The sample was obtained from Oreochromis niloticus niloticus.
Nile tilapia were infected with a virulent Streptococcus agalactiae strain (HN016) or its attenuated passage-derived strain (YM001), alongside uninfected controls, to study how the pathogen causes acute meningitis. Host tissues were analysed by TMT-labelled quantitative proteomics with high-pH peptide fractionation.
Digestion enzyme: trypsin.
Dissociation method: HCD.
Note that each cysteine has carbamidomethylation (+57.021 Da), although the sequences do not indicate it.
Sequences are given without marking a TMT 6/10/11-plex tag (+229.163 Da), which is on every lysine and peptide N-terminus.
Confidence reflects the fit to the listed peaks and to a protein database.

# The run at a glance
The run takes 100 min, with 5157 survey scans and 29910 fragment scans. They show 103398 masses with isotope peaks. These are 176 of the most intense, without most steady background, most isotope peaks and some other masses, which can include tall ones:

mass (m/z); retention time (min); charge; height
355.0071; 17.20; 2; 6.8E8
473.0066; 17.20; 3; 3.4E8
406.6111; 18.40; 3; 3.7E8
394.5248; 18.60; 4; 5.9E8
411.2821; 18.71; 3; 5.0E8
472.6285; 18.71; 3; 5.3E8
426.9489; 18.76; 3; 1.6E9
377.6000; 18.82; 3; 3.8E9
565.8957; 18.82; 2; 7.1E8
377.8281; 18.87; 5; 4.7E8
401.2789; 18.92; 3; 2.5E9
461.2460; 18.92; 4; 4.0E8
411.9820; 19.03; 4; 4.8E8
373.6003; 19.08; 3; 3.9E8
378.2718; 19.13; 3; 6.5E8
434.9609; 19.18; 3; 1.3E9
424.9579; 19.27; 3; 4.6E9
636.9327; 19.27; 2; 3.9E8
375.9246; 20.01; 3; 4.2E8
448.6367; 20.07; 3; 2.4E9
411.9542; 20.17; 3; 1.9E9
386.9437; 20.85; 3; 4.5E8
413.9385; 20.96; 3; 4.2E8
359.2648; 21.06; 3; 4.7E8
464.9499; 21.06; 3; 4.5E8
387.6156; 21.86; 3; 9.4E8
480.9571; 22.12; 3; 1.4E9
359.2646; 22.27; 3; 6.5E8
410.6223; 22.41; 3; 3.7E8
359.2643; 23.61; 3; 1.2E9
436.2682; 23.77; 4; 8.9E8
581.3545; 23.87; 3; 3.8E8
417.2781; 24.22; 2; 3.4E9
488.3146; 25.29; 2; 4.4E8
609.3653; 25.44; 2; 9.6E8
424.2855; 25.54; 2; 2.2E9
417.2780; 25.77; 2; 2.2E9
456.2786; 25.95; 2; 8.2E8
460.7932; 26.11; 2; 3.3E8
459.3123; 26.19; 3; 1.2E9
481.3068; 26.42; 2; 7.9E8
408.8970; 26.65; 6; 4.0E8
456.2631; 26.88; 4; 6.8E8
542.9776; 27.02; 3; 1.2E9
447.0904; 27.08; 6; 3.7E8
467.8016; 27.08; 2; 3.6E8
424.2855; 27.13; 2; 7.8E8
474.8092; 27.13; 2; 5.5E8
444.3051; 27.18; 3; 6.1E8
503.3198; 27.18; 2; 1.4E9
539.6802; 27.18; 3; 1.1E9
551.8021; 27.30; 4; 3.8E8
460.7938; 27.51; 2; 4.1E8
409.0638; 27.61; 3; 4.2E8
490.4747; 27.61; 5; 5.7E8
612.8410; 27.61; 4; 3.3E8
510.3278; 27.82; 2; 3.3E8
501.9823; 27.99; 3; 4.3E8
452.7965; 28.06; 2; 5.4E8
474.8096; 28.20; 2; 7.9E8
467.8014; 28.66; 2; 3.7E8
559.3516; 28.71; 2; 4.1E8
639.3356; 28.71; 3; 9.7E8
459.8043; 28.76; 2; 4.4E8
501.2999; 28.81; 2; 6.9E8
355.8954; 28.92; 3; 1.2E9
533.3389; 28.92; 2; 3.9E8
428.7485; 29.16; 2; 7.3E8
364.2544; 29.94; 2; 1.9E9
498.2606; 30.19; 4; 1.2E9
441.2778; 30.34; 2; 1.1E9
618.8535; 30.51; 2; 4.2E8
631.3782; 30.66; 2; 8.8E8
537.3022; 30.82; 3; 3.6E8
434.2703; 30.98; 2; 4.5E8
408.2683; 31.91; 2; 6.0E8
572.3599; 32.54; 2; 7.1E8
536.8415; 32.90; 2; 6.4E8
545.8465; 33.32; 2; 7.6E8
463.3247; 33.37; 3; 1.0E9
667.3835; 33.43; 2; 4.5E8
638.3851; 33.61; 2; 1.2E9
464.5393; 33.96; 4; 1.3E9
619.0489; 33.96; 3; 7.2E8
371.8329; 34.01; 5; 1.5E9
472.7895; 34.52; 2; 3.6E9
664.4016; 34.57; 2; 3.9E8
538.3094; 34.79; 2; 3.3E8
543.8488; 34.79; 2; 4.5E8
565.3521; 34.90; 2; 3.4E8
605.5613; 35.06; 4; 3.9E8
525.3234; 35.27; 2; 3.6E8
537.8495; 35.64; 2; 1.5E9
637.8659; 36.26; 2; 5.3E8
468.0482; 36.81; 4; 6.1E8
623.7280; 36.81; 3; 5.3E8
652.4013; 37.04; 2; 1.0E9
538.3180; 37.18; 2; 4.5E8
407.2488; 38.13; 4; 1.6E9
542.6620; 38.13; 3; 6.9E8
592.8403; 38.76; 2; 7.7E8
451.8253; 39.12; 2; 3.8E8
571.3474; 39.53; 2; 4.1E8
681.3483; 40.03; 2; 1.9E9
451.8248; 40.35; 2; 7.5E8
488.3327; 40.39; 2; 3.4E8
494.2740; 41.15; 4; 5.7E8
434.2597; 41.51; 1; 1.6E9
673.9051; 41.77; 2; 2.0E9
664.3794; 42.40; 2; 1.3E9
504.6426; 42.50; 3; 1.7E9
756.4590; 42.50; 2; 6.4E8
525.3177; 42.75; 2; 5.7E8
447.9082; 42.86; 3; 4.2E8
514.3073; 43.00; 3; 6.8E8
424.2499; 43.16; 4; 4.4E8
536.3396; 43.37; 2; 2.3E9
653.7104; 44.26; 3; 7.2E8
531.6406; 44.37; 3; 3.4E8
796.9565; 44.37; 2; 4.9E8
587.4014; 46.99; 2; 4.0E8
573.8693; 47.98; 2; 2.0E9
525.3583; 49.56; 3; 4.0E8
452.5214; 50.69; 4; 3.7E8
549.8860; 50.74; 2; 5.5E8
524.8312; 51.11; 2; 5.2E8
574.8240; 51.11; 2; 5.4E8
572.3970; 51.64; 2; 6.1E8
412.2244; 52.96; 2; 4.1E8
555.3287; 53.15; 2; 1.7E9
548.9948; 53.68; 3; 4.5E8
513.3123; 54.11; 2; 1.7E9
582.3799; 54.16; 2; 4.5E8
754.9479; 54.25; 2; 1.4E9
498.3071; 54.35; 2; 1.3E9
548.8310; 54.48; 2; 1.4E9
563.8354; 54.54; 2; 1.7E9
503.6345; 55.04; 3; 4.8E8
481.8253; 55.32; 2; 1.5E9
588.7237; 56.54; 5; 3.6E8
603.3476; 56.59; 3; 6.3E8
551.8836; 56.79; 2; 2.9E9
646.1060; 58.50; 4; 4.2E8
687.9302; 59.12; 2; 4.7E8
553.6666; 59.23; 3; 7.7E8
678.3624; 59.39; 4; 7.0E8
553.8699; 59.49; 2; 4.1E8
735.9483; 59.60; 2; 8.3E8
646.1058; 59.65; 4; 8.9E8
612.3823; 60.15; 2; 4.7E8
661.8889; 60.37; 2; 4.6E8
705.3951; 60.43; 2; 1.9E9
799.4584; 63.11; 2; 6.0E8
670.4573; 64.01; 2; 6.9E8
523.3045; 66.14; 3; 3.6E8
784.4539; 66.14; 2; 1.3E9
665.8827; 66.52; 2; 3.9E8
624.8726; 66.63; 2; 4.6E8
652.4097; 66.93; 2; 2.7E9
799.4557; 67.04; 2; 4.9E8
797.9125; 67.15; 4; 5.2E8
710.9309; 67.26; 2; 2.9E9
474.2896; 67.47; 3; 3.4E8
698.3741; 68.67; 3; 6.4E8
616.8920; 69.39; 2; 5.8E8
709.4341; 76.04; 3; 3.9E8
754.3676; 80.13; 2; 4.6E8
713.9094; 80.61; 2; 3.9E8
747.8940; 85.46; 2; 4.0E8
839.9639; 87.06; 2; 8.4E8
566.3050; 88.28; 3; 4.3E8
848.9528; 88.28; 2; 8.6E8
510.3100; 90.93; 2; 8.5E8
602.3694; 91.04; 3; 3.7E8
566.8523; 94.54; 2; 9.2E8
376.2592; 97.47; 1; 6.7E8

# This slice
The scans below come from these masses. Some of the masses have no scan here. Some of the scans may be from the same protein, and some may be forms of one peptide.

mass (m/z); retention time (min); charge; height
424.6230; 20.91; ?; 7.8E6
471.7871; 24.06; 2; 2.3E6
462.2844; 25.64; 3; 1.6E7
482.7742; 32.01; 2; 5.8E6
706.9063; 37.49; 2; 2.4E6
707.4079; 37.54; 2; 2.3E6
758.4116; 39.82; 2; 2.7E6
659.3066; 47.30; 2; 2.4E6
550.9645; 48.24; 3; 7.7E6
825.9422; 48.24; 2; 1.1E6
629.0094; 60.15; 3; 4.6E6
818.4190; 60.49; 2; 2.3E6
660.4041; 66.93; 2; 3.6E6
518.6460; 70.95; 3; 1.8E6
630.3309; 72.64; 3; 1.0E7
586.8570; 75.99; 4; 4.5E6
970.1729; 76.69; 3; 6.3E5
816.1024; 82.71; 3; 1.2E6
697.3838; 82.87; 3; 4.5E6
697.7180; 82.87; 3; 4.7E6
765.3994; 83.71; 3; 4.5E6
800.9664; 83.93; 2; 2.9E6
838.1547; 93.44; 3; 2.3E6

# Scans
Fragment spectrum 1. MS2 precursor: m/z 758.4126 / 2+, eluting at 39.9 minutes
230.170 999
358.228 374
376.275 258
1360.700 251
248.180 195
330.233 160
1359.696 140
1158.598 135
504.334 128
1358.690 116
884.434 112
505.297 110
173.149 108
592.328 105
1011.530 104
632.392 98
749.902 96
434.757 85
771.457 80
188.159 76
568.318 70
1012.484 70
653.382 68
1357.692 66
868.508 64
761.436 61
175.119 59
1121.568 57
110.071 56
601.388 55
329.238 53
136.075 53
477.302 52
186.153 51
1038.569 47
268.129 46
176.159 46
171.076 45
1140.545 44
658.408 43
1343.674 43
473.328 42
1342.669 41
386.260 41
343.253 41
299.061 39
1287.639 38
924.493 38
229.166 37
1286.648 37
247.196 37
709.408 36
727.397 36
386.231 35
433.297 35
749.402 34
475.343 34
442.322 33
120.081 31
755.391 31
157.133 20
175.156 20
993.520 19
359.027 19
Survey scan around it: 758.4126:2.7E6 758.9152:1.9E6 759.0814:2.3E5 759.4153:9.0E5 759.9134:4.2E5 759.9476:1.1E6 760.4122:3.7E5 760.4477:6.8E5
Putative peptide: QFSYEQQK
Chance of being right: 0.99
From: Complement component 5 (c5, I3IW28)
Interpreted peaks:
imm. F: 120.081
imm. Y: 136.075
whole tag: 230.170
a1: 330.233
b1: 358.228
y1: 376.275
a2: 477.302
y2: 504.334
b2: 505.297
b3: 592.328
y3: 632.392
a4: 727.397
p-H2O++: 749.402
p-NH3++: 749.902
b4: 755.391
y4: 761.436
b5: 884.434
y5: 924.493
y6-H2O: 993.520
y6: 1011.530
b6: 1012.484
b7: 1140.545
y7: 1158.598

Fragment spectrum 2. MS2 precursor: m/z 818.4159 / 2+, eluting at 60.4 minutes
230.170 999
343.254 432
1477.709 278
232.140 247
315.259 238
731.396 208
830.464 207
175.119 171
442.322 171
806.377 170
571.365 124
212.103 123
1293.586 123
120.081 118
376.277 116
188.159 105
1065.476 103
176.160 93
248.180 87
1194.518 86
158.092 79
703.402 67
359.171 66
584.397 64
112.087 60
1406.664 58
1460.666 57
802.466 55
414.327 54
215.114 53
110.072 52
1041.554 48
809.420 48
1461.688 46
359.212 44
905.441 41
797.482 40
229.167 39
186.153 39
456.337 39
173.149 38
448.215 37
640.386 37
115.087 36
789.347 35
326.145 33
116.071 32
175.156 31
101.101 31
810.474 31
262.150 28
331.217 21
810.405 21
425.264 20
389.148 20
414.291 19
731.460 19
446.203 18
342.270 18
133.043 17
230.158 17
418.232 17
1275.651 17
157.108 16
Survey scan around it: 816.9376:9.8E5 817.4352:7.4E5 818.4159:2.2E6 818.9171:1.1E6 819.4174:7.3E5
Putative peptide: LVECVPNFSEGR
Chance of being right: 0.90
From: Formimidoyltransferase-cyclodeaminase (FTCD, I3JSE9)
Interpreted peaks:
imm. R-NH3: 112.087
imm. F: 120.081
imm. C(cam): 133.043
y1-H2O: 157.108
y1-NH3: 158.092
y1: 175.119
int(PN): 212.103
y2-NH3: 215.114
whole tag: 230.170
y2: 232.140
a1: 315.259
b1: 343.254
int(PNF): 359.171
int(VEC): 389.148
a2: 414.327
b2: 442.322
int(PNFS): 446.203
y4: 448.215
b3: 571.365
a4: 703.402
b4: 731.396
y7-NH3: 789.347
a5: 802.466
y7: 806.377
p-H2O++: 809.420
b5: 830.464
y8: 905.441
b7: 1041.554
y9: 1065.476
y10: 1194.518
b9: 1275.651
y11: 1293.586

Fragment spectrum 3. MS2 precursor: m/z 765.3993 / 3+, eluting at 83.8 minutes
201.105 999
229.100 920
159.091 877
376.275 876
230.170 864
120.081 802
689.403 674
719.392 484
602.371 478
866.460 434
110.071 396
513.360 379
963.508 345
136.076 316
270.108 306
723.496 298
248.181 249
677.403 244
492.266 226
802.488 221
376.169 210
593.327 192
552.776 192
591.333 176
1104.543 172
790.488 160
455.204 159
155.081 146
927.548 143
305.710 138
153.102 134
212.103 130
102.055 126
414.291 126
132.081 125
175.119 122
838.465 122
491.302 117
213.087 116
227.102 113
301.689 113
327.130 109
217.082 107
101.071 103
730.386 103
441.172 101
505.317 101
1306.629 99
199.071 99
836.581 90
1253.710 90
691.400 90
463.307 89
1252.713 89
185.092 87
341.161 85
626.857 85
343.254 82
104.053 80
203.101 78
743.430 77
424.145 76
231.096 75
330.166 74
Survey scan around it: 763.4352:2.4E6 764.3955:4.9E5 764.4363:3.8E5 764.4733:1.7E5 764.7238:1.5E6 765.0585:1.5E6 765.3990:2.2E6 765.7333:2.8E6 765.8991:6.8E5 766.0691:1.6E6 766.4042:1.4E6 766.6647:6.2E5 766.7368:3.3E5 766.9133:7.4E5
Putative peptide: FDVQFPDNNWISPEK
Chance of being right: 0.99
From: DnaJ homolog subfamily A member 2 (DNAJA2, I3J4Z4)
Interpreted peaks:
imm. Q: 101.071
imm. E: 102.055
imm. F: 120.081
imm. W: 159.091
whole tag: 230.170
y3++: 301.689
int(PDN): 327.130
y1: 376.275
int(PDNN): 441.172
b2: 492.266
y2: 505.317
b3: 591.333
y3: 602.371
y4: 689.403
a4: 691.400
b4: 719.392
y5: 802.488
a5: 838.465
b5: 866.460
b6: 963.508
b9: 1306.629

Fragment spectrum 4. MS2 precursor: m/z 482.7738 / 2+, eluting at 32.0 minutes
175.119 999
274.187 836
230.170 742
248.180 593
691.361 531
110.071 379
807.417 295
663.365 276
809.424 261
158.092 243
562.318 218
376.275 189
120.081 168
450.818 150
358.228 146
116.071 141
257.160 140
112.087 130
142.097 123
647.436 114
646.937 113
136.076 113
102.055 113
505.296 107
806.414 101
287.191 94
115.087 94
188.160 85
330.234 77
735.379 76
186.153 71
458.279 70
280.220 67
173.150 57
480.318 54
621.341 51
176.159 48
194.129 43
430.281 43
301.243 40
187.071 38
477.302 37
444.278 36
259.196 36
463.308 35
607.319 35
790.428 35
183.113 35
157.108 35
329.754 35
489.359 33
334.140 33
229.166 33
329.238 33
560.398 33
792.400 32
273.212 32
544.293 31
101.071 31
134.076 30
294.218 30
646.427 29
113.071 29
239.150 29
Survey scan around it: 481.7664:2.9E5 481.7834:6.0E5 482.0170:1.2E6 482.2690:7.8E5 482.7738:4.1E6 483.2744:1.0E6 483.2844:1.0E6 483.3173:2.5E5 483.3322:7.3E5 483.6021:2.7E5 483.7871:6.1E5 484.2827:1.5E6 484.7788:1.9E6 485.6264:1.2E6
Putative peptide: GAFGEVR
Chance of being right: 0.98
From: non-specific serine/threonine protein kinase (STK38, I3KNB7)
Interpreted peaks:
imm. E: 102.055
imm. R-NH3: 112.087
imm. F: 120.081
y1-H2O: 157.108
y1-NH3: 158.092
y1: 175.119
int(GE): 187.071
whole tag: 230.170
y2-NH3: 257.160
a1: 259.196
y2: 274.187
b1: 287.191
a2: 330.234
int(FGE): 334.140
b2: 358.228
a3: 477.302
b3: 505.296
b4: 562.318
y5: 607.319
a5: 663.365
b5: 691.361
b6: 790.428

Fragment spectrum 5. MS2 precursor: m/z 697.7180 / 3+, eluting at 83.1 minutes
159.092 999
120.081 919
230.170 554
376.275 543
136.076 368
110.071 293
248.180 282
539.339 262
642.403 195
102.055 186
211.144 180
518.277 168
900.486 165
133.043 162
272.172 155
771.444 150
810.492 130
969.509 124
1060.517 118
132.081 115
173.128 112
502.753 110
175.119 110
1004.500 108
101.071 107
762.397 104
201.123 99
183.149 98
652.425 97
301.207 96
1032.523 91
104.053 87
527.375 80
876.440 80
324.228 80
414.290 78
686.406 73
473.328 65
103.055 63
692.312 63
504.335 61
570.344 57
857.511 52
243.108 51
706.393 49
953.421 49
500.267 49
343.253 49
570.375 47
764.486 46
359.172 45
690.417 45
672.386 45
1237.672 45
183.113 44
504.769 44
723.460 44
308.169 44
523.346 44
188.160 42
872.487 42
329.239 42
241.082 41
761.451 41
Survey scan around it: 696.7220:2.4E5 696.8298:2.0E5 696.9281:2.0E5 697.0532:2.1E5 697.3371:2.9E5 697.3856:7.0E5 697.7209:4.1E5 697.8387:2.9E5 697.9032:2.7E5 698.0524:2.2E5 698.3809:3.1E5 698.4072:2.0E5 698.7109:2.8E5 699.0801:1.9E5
Putative peptide: SNSPFNQYLSALYK selected as M+1
Chance of being right: 0.99
From: Phospholipid phosphatase 2 (PLPP2, I3IXV1)
Interpreted peaks:
imm. Q: 101.071
imm. F: 120.081
imm. Y: 136.076
whole tag: 230.170
int(PFN): 359.172
y1: 376.275
b3-H2O: 500.267
b3: 518.277
y2: 539.339
y3: 652.425
y4: 723.460
b5: 762.397
y5: 810.492
b6: 876.440
b7: 1004.500

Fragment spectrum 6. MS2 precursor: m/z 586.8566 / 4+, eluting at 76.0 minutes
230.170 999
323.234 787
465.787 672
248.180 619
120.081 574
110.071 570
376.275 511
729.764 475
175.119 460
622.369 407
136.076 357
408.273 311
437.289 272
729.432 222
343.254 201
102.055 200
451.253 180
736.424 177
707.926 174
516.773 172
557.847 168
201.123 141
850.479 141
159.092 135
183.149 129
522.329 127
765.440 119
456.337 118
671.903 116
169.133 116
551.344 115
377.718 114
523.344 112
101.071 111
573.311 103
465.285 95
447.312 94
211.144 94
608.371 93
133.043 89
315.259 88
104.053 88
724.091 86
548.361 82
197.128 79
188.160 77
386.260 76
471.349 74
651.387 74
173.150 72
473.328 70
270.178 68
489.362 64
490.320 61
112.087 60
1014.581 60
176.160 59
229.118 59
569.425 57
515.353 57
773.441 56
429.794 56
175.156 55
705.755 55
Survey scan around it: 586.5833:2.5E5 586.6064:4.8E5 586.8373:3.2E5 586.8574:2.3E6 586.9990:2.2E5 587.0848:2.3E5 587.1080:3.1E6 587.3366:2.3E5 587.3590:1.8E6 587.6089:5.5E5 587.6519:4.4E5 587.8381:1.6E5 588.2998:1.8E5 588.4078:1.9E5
Putative peptide: LKDDIAEVELDLKR
Chance of being right: 0.99
From: Calcium uniporter protein (MCU, A0A669E527)
Interpreted peaks:
imm. E: 102.055
imm. R-NH3: 112.087
y1: 175.119
whole tag: 230.170
a1: 315.259
y3++: 323.234
b1: 343.254
b3++: 408.273
y5++: 437.289
b4++: 465.787
y2-NH3: 515.353
b5++: 522.329
y7++: 551.344
b6++: 557.847
b7++: 622.369
y9++: 651.387
b8++: 671.903
y10++: 707.926
b9++: 736.424
y11++: 765.440
b11++: 850.479

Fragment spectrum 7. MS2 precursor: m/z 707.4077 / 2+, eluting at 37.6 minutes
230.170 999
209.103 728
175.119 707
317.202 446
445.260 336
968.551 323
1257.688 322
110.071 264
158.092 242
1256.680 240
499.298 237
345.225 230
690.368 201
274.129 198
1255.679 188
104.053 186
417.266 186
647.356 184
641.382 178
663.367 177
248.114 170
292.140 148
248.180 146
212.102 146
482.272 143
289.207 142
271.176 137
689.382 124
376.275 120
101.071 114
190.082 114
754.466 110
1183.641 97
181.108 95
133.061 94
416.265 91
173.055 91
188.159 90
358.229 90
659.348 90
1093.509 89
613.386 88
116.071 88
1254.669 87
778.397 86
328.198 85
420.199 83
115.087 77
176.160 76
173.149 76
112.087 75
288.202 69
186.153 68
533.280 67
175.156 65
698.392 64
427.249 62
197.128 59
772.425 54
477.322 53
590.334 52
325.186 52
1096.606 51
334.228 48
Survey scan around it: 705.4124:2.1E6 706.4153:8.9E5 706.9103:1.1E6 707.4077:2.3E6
Putative peptide: SQPVIGQEGLR selected as M+1
Chance of being right: 0.99
From: Complement component 5 (c5, I3IW28)
Interpreted peaks:
imm. Q: 101.071
imm. R-NH3: 112.087
y1-NH3: 158.092
y1: 175.119
whole tag: 230.170
y2-NH3: 271.176
y2: 288.202
a1: 289.207
b1: 317.202
int(QPV): 325.186
y3-NH3: 328.198
y3: 345.225
a2: 417.266
b2-H2O: 427.249
b2: 445.260
a4: 613.386
b4: 641.382
y6: 659.348
p-NH3++: 698.392
b5: 754.466
y7: 772.425
y9: 968.551
y10: 1096.606

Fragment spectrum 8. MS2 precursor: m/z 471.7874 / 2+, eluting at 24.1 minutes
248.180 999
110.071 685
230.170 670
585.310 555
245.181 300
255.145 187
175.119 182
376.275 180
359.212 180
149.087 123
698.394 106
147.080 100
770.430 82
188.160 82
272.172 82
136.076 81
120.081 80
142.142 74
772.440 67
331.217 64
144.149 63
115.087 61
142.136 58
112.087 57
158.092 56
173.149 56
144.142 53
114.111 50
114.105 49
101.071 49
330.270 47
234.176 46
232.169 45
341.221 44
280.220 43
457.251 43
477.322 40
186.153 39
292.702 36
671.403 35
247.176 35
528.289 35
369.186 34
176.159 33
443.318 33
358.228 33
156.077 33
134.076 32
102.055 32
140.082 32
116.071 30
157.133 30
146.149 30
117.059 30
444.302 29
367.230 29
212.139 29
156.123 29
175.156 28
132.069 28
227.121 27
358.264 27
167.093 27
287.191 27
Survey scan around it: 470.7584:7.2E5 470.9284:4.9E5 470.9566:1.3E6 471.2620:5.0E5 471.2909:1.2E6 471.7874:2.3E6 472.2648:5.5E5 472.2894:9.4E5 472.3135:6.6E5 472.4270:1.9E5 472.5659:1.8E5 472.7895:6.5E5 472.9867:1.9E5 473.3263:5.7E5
Putative peptide: no reliable match

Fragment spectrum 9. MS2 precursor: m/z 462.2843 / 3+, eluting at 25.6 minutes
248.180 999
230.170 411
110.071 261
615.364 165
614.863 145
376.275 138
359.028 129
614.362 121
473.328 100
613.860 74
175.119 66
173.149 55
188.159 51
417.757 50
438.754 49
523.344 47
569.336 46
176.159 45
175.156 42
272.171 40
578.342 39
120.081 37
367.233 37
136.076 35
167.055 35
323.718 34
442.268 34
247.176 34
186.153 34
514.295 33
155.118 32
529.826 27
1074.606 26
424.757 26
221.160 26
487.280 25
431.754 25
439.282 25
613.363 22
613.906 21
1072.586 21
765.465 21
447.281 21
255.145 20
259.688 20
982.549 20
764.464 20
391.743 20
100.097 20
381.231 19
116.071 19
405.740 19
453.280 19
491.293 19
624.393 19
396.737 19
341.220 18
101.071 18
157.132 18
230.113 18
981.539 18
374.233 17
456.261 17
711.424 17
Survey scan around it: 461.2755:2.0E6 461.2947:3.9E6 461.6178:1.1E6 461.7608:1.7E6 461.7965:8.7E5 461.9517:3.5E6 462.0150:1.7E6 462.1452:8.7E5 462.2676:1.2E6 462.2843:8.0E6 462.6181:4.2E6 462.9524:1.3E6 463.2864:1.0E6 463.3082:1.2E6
Putative peptide: no reliable match

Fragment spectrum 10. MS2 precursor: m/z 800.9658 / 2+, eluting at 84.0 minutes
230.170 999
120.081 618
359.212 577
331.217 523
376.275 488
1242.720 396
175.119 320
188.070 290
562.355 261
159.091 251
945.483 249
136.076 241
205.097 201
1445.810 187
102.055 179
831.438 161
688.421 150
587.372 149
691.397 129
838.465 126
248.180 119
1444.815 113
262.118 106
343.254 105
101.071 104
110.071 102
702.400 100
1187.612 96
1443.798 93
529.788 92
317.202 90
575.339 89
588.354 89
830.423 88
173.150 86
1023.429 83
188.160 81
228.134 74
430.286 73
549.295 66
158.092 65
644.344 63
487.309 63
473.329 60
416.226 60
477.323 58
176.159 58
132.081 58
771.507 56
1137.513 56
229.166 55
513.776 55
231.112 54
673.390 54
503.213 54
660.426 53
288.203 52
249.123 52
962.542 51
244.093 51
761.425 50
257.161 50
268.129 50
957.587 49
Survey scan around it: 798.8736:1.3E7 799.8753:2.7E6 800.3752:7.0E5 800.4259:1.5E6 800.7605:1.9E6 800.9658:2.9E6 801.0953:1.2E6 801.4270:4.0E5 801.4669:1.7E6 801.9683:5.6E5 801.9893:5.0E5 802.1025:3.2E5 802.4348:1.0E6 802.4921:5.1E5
Putative peptide: EPSTWITALVVR
Chance of being right: 0.70
Could also be: another sequence or form 0.30
From: Complement component 5 (c5, I3IW28), if the peptide is right
Interpreted peaks:
imm. E: 102.055
y1-NH3: 158.092
imm. W: 159.091
y1: 175.119
whole tag: 230.170
y2-NH3: 257.161
a1: 331.217
b1: 359.212
b4: 644.344
y7: 771.507
b5: 830.423
y8: 957.587
y11: 1242.720

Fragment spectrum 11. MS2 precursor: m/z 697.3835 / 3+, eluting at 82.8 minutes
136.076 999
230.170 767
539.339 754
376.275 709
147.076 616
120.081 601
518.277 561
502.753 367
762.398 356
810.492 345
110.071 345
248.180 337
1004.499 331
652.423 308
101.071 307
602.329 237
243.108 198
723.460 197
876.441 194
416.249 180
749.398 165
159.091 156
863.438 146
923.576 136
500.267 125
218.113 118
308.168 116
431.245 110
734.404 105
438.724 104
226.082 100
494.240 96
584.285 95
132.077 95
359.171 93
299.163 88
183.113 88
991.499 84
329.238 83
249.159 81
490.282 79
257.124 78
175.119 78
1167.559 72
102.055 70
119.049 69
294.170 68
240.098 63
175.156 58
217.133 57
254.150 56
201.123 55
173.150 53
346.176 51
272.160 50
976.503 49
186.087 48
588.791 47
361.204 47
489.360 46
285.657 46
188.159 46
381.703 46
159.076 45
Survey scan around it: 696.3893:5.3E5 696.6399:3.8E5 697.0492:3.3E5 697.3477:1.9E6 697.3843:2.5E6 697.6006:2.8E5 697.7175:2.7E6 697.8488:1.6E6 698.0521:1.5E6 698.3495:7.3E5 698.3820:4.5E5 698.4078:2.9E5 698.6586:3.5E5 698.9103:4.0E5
Putative peptide: SNSPFNQYLSALYK
Chance of being right: 0.99
From: Phospholipid phosphatase 2 (PLPP2, I3IXV1)
Interpreted peaks:
imm. Q: 101.071
imm. F: 120.081
imm. Y: 136.076
int(SA): 159.076
int(LS-H2O): 183.113
int(LS): 201.123
whole tag: 230.170
int(NQ): 243.108
int(LSA-H2O): 254.150
int(LSA): 272.160
int(PFN): 359.171
y1: 376.275
b2: 431.245
a3: 490.282
b3-H2O: 500.267
b3: 518.277
y2: 539.339
y3: 652.423
y4: 723.460
a5: 734.404
b5: 762.398
y5: 810.492
b6: 876.441
y6: 923.576
a7: 976.503
b7: 1004.499
b8: 1167.559

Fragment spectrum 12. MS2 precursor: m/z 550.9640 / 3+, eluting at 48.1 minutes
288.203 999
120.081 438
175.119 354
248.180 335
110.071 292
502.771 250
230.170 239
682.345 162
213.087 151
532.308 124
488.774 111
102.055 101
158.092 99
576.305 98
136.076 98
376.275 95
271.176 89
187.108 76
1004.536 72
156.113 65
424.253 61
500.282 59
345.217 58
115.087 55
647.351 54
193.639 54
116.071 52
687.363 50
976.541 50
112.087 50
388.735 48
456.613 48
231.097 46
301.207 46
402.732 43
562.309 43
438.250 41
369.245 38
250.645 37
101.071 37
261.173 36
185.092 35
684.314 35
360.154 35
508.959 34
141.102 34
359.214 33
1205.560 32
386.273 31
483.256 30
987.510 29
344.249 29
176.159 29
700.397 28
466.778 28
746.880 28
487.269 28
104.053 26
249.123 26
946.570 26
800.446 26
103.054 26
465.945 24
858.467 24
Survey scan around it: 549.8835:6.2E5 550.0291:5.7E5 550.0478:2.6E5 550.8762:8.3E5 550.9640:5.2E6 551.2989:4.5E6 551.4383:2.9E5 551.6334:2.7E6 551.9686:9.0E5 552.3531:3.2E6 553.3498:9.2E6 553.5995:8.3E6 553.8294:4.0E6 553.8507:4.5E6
Putative peptide: RYPASAEFPDLR
Chance of being right: 0.99
From: Creatine kinase U-type, mitochondrial (CKMT1A, A0A669BAC7)
Interpreted peaks:
imm. E: 102.055
imm. R-NH3: 112.087
imm. F: 120.081
imm. Y: 136.076
y1-NH3: 158.092
y1: 175.119
int(PD-CO): 185.092
b1++: 193.639
int(PD): 213.087
whole tag: 230.170
y4++: 250.645
y2-NH3: 271.176
y2: 288.203
b4++: 359.214
int(FPD): 360.154
b1: 386.273
b5++: 402.732
b6++: 438.250
y4-NH3: 483.256
y4: 500.282
b7++: 502.771
b2-NH3: 532.308
b8++: 576.305
y5: 647.351
b10++: 682.345
b4-NH3: 700.397
b6-NH3: 858.467
a7: 976.541
b7-NH3: 987.510
b7: 1004.536

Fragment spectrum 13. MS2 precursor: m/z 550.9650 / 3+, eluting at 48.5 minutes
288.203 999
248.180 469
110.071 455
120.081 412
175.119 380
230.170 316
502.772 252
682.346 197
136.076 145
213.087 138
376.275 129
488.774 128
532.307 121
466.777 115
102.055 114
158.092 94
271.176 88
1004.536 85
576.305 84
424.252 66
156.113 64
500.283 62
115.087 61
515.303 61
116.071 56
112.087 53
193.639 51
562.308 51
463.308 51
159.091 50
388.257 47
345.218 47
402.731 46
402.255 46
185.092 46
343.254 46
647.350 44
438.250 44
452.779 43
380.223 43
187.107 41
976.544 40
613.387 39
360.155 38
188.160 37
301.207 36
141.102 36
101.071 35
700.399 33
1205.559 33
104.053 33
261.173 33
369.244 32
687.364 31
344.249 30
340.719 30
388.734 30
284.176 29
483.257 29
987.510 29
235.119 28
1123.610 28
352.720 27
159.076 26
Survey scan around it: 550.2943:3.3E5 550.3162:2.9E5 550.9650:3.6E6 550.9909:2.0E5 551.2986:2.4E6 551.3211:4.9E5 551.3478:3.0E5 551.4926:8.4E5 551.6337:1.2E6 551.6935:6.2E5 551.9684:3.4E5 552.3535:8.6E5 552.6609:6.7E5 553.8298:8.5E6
The same precursor as scan 12 and at about the same time. Recurring here: that scan's b7, b7++, b8++, b10++, y1, y2, y4 and y5.
Putative peptide: RYPASAEFPDLR
Chance of being right: 0.99
From: Creatine kinase U-type, mitochondrial (CKMT1A, A0A669BAC7)
Interpreted peaks:
imm. E: 102.055
imm. R-NH3: 112.087
imm. F: 120.081
imm. Y: 136.076
y1-NH3: 158.092
int(AS): 159.076
y1: 175.119
int(PD-CO): 185.092
b1++: 193.639
int(PD): 213.087
whole tag: 230.170
y2-NH3: 271.176
y2: 288.203
int(FPD): 360.155
b5++: 402.731
b6++: 438.250
y4-NH3: 483.257
y4: 500.283
b7++: 502.772
b2-NH3: 532.307
b8++: 576.305
y5: 647.350
b10++: 682.346
b4-NH3: 700.399
a7: 976.544
b7-NH3: 987.510
b7: 1004.536

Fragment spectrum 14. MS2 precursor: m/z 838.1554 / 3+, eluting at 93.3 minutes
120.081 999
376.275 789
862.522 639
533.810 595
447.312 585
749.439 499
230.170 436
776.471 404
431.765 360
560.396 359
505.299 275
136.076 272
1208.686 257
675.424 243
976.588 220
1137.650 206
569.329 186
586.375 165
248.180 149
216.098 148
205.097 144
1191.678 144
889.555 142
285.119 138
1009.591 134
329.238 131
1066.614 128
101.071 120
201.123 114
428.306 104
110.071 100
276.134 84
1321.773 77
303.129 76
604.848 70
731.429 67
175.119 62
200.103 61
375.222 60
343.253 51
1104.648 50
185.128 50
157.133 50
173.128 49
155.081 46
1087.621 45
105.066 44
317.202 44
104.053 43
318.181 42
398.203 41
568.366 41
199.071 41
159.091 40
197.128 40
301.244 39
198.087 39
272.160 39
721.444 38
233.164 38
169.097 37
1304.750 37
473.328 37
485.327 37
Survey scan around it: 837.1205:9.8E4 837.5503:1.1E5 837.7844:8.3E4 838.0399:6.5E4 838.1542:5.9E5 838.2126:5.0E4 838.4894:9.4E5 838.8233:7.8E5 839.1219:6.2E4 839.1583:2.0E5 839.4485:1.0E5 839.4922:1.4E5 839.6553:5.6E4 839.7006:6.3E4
Putative peptide: VVGTYLFGAAISQSLTDLAK
Chance of being right: 0.99
From: Phospholipid phosphatase 2 (PLPP2, I3IXV1)
Interpreted peaks:
imm. Q: 101.071
imm. F: 120.081
imm. Y: 136.076
int(AI-CO): 157.133
int(IS-CO): 173.128
int(AI): 185.128
int(SQ-H2O): 198.087
int(GAA): 200.103
int(IS): 201.123
int(FG): 205.097
int(SQ): 216.098
whole tag: 230.170
int(AIS): 272.160
int(FGA): 276.134
int(SQS-H2O): 285.119
a1: 301.244
int(SQS): 303.129
int(LFG): 318.181
b1: 329.238
y1: 376.275
b2: 428.306
y2: 447.312
b3: 485.327
y3: 560.396
b4-H2O: 568.366
b4: 586.375
y4: 675.424
a5: 721.444
b5-H2O: 731.429
b5: 749.439
y5: 776.471
b6: 862.522
y6: 889.555
y7: 976.588
b7: 1009.591
b8: 1066.614
y8-NH3: 1087.621
y8: 1104.648
b9: 1137.650
y9: 1191.678
b10: 1208.686
y10: 1304.750
b11: 1321.773

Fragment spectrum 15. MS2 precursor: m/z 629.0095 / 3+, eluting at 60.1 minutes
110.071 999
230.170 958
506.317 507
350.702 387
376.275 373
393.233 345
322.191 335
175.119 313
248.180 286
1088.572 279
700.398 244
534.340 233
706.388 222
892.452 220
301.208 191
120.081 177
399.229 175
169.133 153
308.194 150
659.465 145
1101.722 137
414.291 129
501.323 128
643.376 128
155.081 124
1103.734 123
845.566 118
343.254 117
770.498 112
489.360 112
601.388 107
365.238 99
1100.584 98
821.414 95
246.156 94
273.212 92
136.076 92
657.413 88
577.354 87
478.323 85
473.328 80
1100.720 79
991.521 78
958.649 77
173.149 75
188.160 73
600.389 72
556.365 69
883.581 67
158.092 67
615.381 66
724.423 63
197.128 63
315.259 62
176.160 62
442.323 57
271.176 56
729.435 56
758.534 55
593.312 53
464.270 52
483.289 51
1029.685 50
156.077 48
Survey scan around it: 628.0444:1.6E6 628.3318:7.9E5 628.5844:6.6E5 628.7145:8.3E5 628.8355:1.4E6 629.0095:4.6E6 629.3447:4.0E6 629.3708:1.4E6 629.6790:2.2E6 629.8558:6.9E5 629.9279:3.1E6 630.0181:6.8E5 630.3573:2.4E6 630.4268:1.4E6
Putative peptide: YLHGPPVADGDVFLR
Chance of being right: 0.99
From: Complement component 5 (c5, I3IW28)
Interpreted peaks:
imm. H: 110.071
imm. F: 120.081
imm. Y: 136.076
int(GP): 155.081
y1-NH3: 158.092
int(PV-CO): 169.133
y1: 175.119
int(PV): 197.128
whole tag: 230.170
y2-NH3: 271.176
b3++: 322.191
b4++: 350.702
a1: 365.238
b1: 393.233
b5++: 399.229
a2: 478.323
b2: 506.317
y4: 534.340
y11++: 593.312
a3: 615.381
b3: 643.376
b4: 700.398
y6: 706.388
y7: 821.414
y8: 892.452
y9: 991.521
y10: 1088.572

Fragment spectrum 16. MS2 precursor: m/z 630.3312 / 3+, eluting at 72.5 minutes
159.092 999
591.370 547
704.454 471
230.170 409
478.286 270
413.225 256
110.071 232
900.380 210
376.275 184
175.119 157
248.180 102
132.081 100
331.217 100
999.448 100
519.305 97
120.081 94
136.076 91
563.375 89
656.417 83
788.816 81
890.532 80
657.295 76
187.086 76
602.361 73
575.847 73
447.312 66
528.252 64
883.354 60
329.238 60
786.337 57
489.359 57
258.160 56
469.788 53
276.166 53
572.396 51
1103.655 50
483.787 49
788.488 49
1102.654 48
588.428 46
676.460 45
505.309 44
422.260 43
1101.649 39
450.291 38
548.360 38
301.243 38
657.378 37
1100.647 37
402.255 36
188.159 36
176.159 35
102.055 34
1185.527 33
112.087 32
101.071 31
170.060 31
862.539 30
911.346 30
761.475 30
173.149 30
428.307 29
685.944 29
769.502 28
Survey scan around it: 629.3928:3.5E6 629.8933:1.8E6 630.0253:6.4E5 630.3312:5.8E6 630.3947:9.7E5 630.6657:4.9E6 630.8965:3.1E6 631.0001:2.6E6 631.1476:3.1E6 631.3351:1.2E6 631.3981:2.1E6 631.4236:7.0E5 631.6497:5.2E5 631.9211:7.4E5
Putative peptide: TFLIWVNEEDHTR
Chance of being right: 0.99
From: Creatine kinase U-type, mitochondrial (CKMT1A, A0A669BAC7)
Interpreted peaks:
imm. E: 102.055
imm. H: 110.071
imm. R-NH3: 112.087
imm. F: 120.081
imm. W: 159.092
y1: 175.119
whole tag: 230.170
y2: 276.166
b1: 331.217
y3: 413.225
a2: 450.291
b2: 478.286
y4: 528.252
a3: 563.375
b3: 591.370
y5: 657.295
a4: 676.460
b4: 704.454
y6: 786.337
a5: 862.539
y7-NH3: 883.354
b5: 890.532
y7: 900.380
y8: 999.448
y9: 1185.527

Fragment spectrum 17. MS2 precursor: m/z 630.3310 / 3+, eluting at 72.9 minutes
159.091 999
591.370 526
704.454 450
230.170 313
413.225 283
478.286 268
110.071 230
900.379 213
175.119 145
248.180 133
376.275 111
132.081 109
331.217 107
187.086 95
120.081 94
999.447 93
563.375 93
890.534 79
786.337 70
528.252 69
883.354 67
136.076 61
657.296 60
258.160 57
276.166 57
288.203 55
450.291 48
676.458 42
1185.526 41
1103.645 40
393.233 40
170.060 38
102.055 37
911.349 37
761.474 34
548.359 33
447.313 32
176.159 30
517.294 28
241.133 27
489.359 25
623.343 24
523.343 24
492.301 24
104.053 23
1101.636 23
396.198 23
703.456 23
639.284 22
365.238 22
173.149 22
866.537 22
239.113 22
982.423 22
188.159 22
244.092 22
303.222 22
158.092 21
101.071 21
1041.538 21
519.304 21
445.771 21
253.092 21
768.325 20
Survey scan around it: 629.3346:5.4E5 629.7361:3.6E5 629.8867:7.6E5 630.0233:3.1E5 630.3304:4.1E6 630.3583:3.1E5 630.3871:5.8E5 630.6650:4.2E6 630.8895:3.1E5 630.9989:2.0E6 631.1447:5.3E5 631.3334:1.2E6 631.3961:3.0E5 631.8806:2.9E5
Same precursor as scan 16 and at about the same time. The peaks in common include scan 16's y2, y3, y4, y5, y6, y7, y8 and y9.
Putative peptide: TFLIWVNEEDHTR
Chance of being right: 0.99
From: Creatine kinase U-type, mitochondrial (CKMT1A, A0A669BAC7)
Interpreted peaks:
imm. E: 102.055
imm. H: 110.071
imm. F: 120.081
y1-NH3: 158.092
imm. W: 159.091
y1: 175.119
whole tag: 230.170
int(HT): 239.113
int(NE): 244.092
int(DH): 253.092
y2: 276.166
a1: 303.222
b1: 331.217
y3-NH3: 396.198
y3: 413.225
a2: 450.291
b2: 478.286
y4: 528.252
a3: 563.375
b3: 591.370
y5-H2O: 639.284
y5: 657.296
a4: 676.458
b4: 704.454
y6-H2O: 768.325
y6: 786.337
y7-NH3: 883.354
b5: 890.534
y7: 900.379
y8-NH3: 982.423
y8: 999.447
b7: 1103.645
y9: 1185.526

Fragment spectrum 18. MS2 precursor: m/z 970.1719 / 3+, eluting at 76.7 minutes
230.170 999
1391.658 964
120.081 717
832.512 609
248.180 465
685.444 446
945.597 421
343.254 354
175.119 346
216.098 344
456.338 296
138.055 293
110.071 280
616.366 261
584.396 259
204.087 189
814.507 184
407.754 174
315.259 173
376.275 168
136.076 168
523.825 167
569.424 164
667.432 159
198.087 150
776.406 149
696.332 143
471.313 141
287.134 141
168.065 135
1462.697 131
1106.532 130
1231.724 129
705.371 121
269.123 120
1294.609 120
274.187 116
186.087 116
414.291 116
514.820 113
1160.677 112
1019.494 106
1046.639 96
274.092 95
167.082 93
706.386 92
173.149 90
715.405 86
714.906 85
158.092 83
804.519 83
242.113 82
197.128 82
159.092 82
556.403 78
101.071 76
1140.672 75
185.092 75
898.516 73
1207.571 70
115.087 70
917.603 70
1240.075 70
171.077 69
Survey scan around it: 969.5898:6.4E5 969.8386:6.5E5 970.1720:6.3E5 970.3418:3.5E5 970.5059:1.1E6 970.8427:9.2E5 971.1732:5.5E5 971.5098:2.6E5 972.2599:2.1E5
Putative peptide: LAGLTFITNANTAPSTSNEACTAVVR
Chance of being right: 0.99
From: Complement component 5 (c5, I3IW28)
Interpreted peaks:
imm. F: 120.081
y1-NH3: 158.092
int(PS-H2O): 167.082
y1: 175.119
int(PS): 185.092
int(NA): 186.087
int(TN-H2O): 198.087
int(TN): 216.098
whole tag: 230.170
int(TNA-H2O): 269.123
y2: 274.187
int(TNA): 287.134
a1: 315.259
b1: 343.254
b2: 414.291
b3: 471.313
a4: 556.403
b4: 584.396
b5-H2O: 667.432
b5: 685.444
y13++: 696.332
y6: 705.371
y7: 776.406
a6: 804.519
b6-H2O: 814.507
b6: 832.512
a7: 917.603
b7: 945.597
y9: 1019.494
b8: 1046.639
y10: 1106.532
b9: 1160.677
y11: 1207.571
b10: 1231.724
y12: 1294.609
y13: 1391.658
y14: 1462.697

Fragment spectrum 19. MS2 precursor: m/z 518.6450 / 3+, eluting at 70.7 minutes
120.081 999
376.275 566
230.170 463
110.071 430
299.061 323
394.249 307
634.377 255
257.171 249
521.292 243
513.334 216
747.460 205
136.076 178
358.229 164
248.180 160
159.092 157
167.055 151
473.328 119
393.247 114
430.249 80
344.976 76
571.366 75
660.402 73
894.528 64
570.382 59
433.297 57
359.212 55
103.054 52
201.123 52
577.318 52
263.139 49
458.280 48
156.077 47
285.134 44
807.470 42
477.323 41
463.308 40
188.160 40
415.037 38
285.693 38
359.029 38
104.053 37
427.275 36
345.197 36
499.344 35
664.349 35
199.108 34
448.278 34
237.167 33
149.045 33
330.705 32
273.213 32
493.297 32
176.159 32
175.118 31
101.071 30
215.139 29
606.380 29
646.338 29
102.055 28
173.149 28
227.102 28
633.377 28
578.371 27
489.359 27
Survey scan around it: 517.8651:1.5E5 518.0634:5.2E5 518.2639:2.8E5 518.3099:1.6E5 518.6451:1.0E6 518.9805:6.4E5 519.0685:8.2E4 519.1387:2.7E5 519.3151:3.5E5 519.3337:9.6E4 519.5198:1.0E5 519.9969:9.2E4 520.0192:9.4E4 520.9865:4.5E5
Putative peptide: QYLLFFHK
Chance of being right: 0.99
From: Calcium uniporter protein (MCU, A0A669E527)
Interpreted peaks:
imm. Q: 101.071
imm. H: 110.071
imm. F: 120.081
imm. Y: 136.076
whole tag: 230.170
y2++: 257.171
int(FH): 285.134
y3++: 330.705
b1: 358.229
y1: 376.275
a2: 493.297
y2: 513.334
b2: 521.292
a3: 606.380
b3: 634.377
y3: 660.402
b4: 747.460
y4: 807.470
b5: 894.528

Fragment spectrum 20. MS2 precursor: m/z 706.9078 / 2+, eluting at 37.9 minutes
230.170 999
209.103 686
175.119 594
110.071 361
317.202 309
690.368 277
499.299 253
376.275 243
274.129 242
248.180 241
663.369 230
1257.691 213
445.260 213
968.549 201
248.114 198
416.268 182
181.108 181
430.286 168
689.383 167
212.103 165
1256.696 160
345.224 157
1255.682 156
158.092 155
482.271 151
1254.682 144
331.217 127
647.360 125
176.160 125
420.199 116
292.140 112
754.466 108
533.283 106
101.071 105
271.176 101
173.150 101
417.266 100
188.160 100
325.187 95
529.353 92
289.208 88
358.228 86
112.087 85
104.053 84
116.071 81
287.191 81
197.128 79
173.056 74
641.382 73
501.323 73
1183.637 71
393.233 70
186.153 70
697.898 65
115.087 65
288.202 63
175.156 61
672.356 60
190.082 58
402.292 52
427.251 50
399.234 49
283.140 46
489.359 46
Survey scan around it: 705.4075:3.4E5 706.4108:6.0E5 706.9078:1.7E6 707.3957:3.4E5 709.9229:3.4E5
Putative peptide: SQPVIGQEGLR
Chance of being right: 0.95
From: Complement component 5 (c5, I3IW28)
Interpreted peaks:
imm. Q: 101.071
imm. R-NH3: 112.087
y1-NH3: 158.092
y1: 175.119
whole tag: 230.170
y2-NH3: 271.176
y2: 288.202
a1: 289.208
b1: 317.202
int(QPV): 325.187
y3: 345.224
a2: 417.266
b2-H2O: 427.251
b2: 445.260
b4: 641.382
p-H2O++: 697.898
b5: 754.466
y9: 968.549

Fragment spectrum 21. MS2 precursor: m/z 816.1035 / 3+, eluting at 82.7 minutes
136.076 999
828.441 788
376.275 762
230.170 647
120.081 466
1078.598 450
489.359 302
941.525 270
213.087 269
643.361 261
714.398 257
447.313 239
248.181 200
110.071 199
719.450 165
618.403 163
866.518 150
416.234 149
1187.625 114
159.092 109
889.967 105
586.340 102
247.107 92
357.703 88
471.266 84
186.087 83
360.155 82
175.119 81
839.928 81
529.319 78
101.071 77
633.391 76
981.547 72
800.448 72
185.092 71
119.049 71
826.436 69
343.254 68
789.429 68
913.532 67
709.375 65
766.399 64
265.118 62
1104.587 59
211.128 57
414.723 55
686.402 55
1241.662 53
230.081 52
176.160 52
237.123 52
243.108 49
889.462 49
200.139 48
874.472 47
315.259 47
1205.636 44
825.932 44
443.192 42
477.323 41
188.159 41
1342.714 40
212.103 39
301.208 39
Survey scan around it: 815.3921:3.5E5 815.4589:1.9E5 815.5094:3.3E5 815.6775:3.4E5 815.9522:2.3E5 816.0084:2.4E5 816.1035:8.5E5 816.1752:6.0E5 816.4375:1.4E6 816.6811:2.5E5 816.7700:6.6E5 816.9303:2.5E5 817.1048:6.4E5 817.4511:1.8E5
Putative peptide: ADLGGANIYTYPDFTELK
Chance of being right: 0.99
From: Myelin associated glycoprotein (MAG, A0A669EV77)
Interpreted peaks:
imm. F: 120.081
imm. Y: 136.076
int(PD-CO): 185.092
int(AN): 186.087
int(PD): 213.087
whole tag: 230.170
int(YT-CO): 237.123
int(GAN): 243.108
int(YT-H2O): 247.107
int(YT): 265.118
b1: 301.208
int(PDF): 360.155
y1: 376.275
b2: 416.234
y2: 489.359
b3: 529.319
b4: 586.340
y3: 618.403
b5: 643.361
a6: 686.402
b6: 714.398
y4: 719.450
a7: 800.448
b7: 828.441
y5: 866.518
a8: 913.532
b8: 941.525
y6: 981.547
y7: 1078.598
b9: 1104.587
b10-H2O: 1187.625
b10: 1205.636
y8: 1241.662
y9: 1342.714

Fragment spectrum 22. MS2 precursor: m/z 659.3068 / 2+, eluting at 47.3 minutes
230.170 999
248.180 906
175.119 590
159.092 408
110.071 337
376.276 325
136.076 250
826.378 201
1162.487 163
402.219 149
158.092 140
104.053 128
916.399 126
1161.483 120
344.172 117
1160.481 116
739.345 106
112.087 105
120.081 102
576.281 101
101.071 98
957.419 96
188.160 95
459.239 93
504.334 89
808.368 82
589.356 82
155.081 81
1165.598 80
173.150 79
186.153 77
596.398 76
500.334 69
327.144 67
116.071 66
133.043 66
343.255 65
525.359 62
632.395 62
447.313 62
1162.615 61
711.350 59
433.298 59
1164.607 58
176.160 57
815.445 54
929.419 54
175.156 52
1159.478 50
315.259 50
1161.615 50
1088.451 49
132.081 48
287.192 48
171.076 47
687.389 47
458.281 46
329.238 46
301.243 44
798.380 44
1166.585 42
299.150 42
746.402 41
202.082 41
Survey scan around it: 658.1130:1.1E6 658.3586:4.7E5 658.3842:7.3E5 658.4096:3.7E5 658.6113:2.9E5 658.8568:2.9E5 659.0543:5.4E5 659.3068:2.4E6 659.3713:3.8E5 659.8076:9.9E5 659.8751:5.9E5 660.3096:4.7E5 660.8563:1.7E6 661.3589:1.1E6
Putative peptide: GDSSYSMWR
Chance of being right: 0.99
From: Complement component 5 (c5, I3IW28)
Interpreted peaks:
imm. M: 104.053
imm. R-NH3: 112.087
imm. Y: 136.076
y1-NH3: 158.092
imm. W: 159.092
y1: 175.119
whole tag: 230.170
b1: 287.192
y2-NH3: 344.172
b2: 402.219
b4: 576.281
a5: 711.350
b5: 739.345
a6: 798.380
b6-H2O: 808.368
b6: 826.378
y7: 916.399
a7: 929.419
b7: 957.419

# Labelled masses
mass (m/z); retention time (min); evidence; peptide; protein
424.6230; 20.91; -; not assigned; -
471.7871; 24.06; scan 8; not assigned; -
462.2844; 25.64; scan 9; not assigned; -
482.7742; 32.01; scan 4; GAFGEVR; STK38
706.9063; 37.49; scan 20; SQPVIGQEGLR; Complement component 5 (I3IW28)
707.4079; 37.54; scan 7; SQPVIGQEGLR selected as M+1; Complement component 5 (I3IW28)
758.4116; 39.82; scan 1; QFSYEQQK; Complement component 5 (I3IW28)
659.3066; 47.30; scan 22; GDSSYSMWR; Complement component 5 (I3IW28)
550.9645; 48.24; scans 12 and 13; RYPASAEFPDLR; CKMT1A
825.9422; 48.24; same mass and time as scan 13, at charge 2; RYPASAEFPDLR; CKMT1A
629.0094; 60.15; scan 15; YLHGPPVADGDVFLR; Complement component 5 (I3IW28)
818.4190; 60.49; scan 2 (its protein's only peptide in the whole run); LVECVPNFSEGR; FTCD (rests on one peptide)
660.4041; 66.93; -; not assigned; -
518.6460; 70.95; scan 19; QYLLFFHK; MCU
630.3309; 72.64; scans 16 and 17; TFLIWVNEEDHTR; CKMT1A
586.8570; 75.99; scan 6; LKDDIAEVELDLKR; MCU
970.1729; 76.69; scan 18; LAGLTFITNANTAPSTSNEACTAVVR; Complement component 5 (I3IW28)
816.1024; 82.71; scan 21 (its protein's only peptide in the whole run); ADLGGANIYTYPDFTELK; MAG (rests on one peptide)
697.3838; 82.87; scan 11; SNSPFNQYLSALYK; PLPP2
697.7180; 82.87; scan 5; SNSPFNQYLSALYK selected as M+1; PLPP2
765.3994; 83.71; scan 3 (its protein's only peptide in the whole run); FDVQFPDNNWISPEK; DNAJA2 (rests on one peptide)
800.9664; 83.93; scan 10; EPSTWITALVVR (uncertain); Complement component 5 (I3IW28), if the peptide is right
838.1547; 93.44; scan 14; VVGTYLFGAAISQSLTDLAK; PLPP2

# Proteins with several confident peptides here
- Scans 1, 7, 15, 18, 20 and 22: 5 peptides of Complement component 5 (c5, I3IW28). These scans cover residues 255-269, 651-676, 880-890, 1074-1082 and 1519-1526 of its 1691 residues. Scan 10 may belong here too.
- Scans 5, 11 and 14: 2 peptides of Phospholipid phosphatase 2 (PLPP2, I3IXV1). These scans cover residues 87-120 of its 282 residues.
- Scans 6 and 19: 2 peptides of Calcium uniporter protein (MCU, A0A669E527). These scans cover residues 322-329 and 344-357 of its 376 residues.
- Scans 12, 13, 16 and 17: 2 peptides of Creatine kinase U-type, mitochondrial (CKMT1A, A0A669BAC7). These scans cover residues 45-56 and 256-268 of its 415 residues.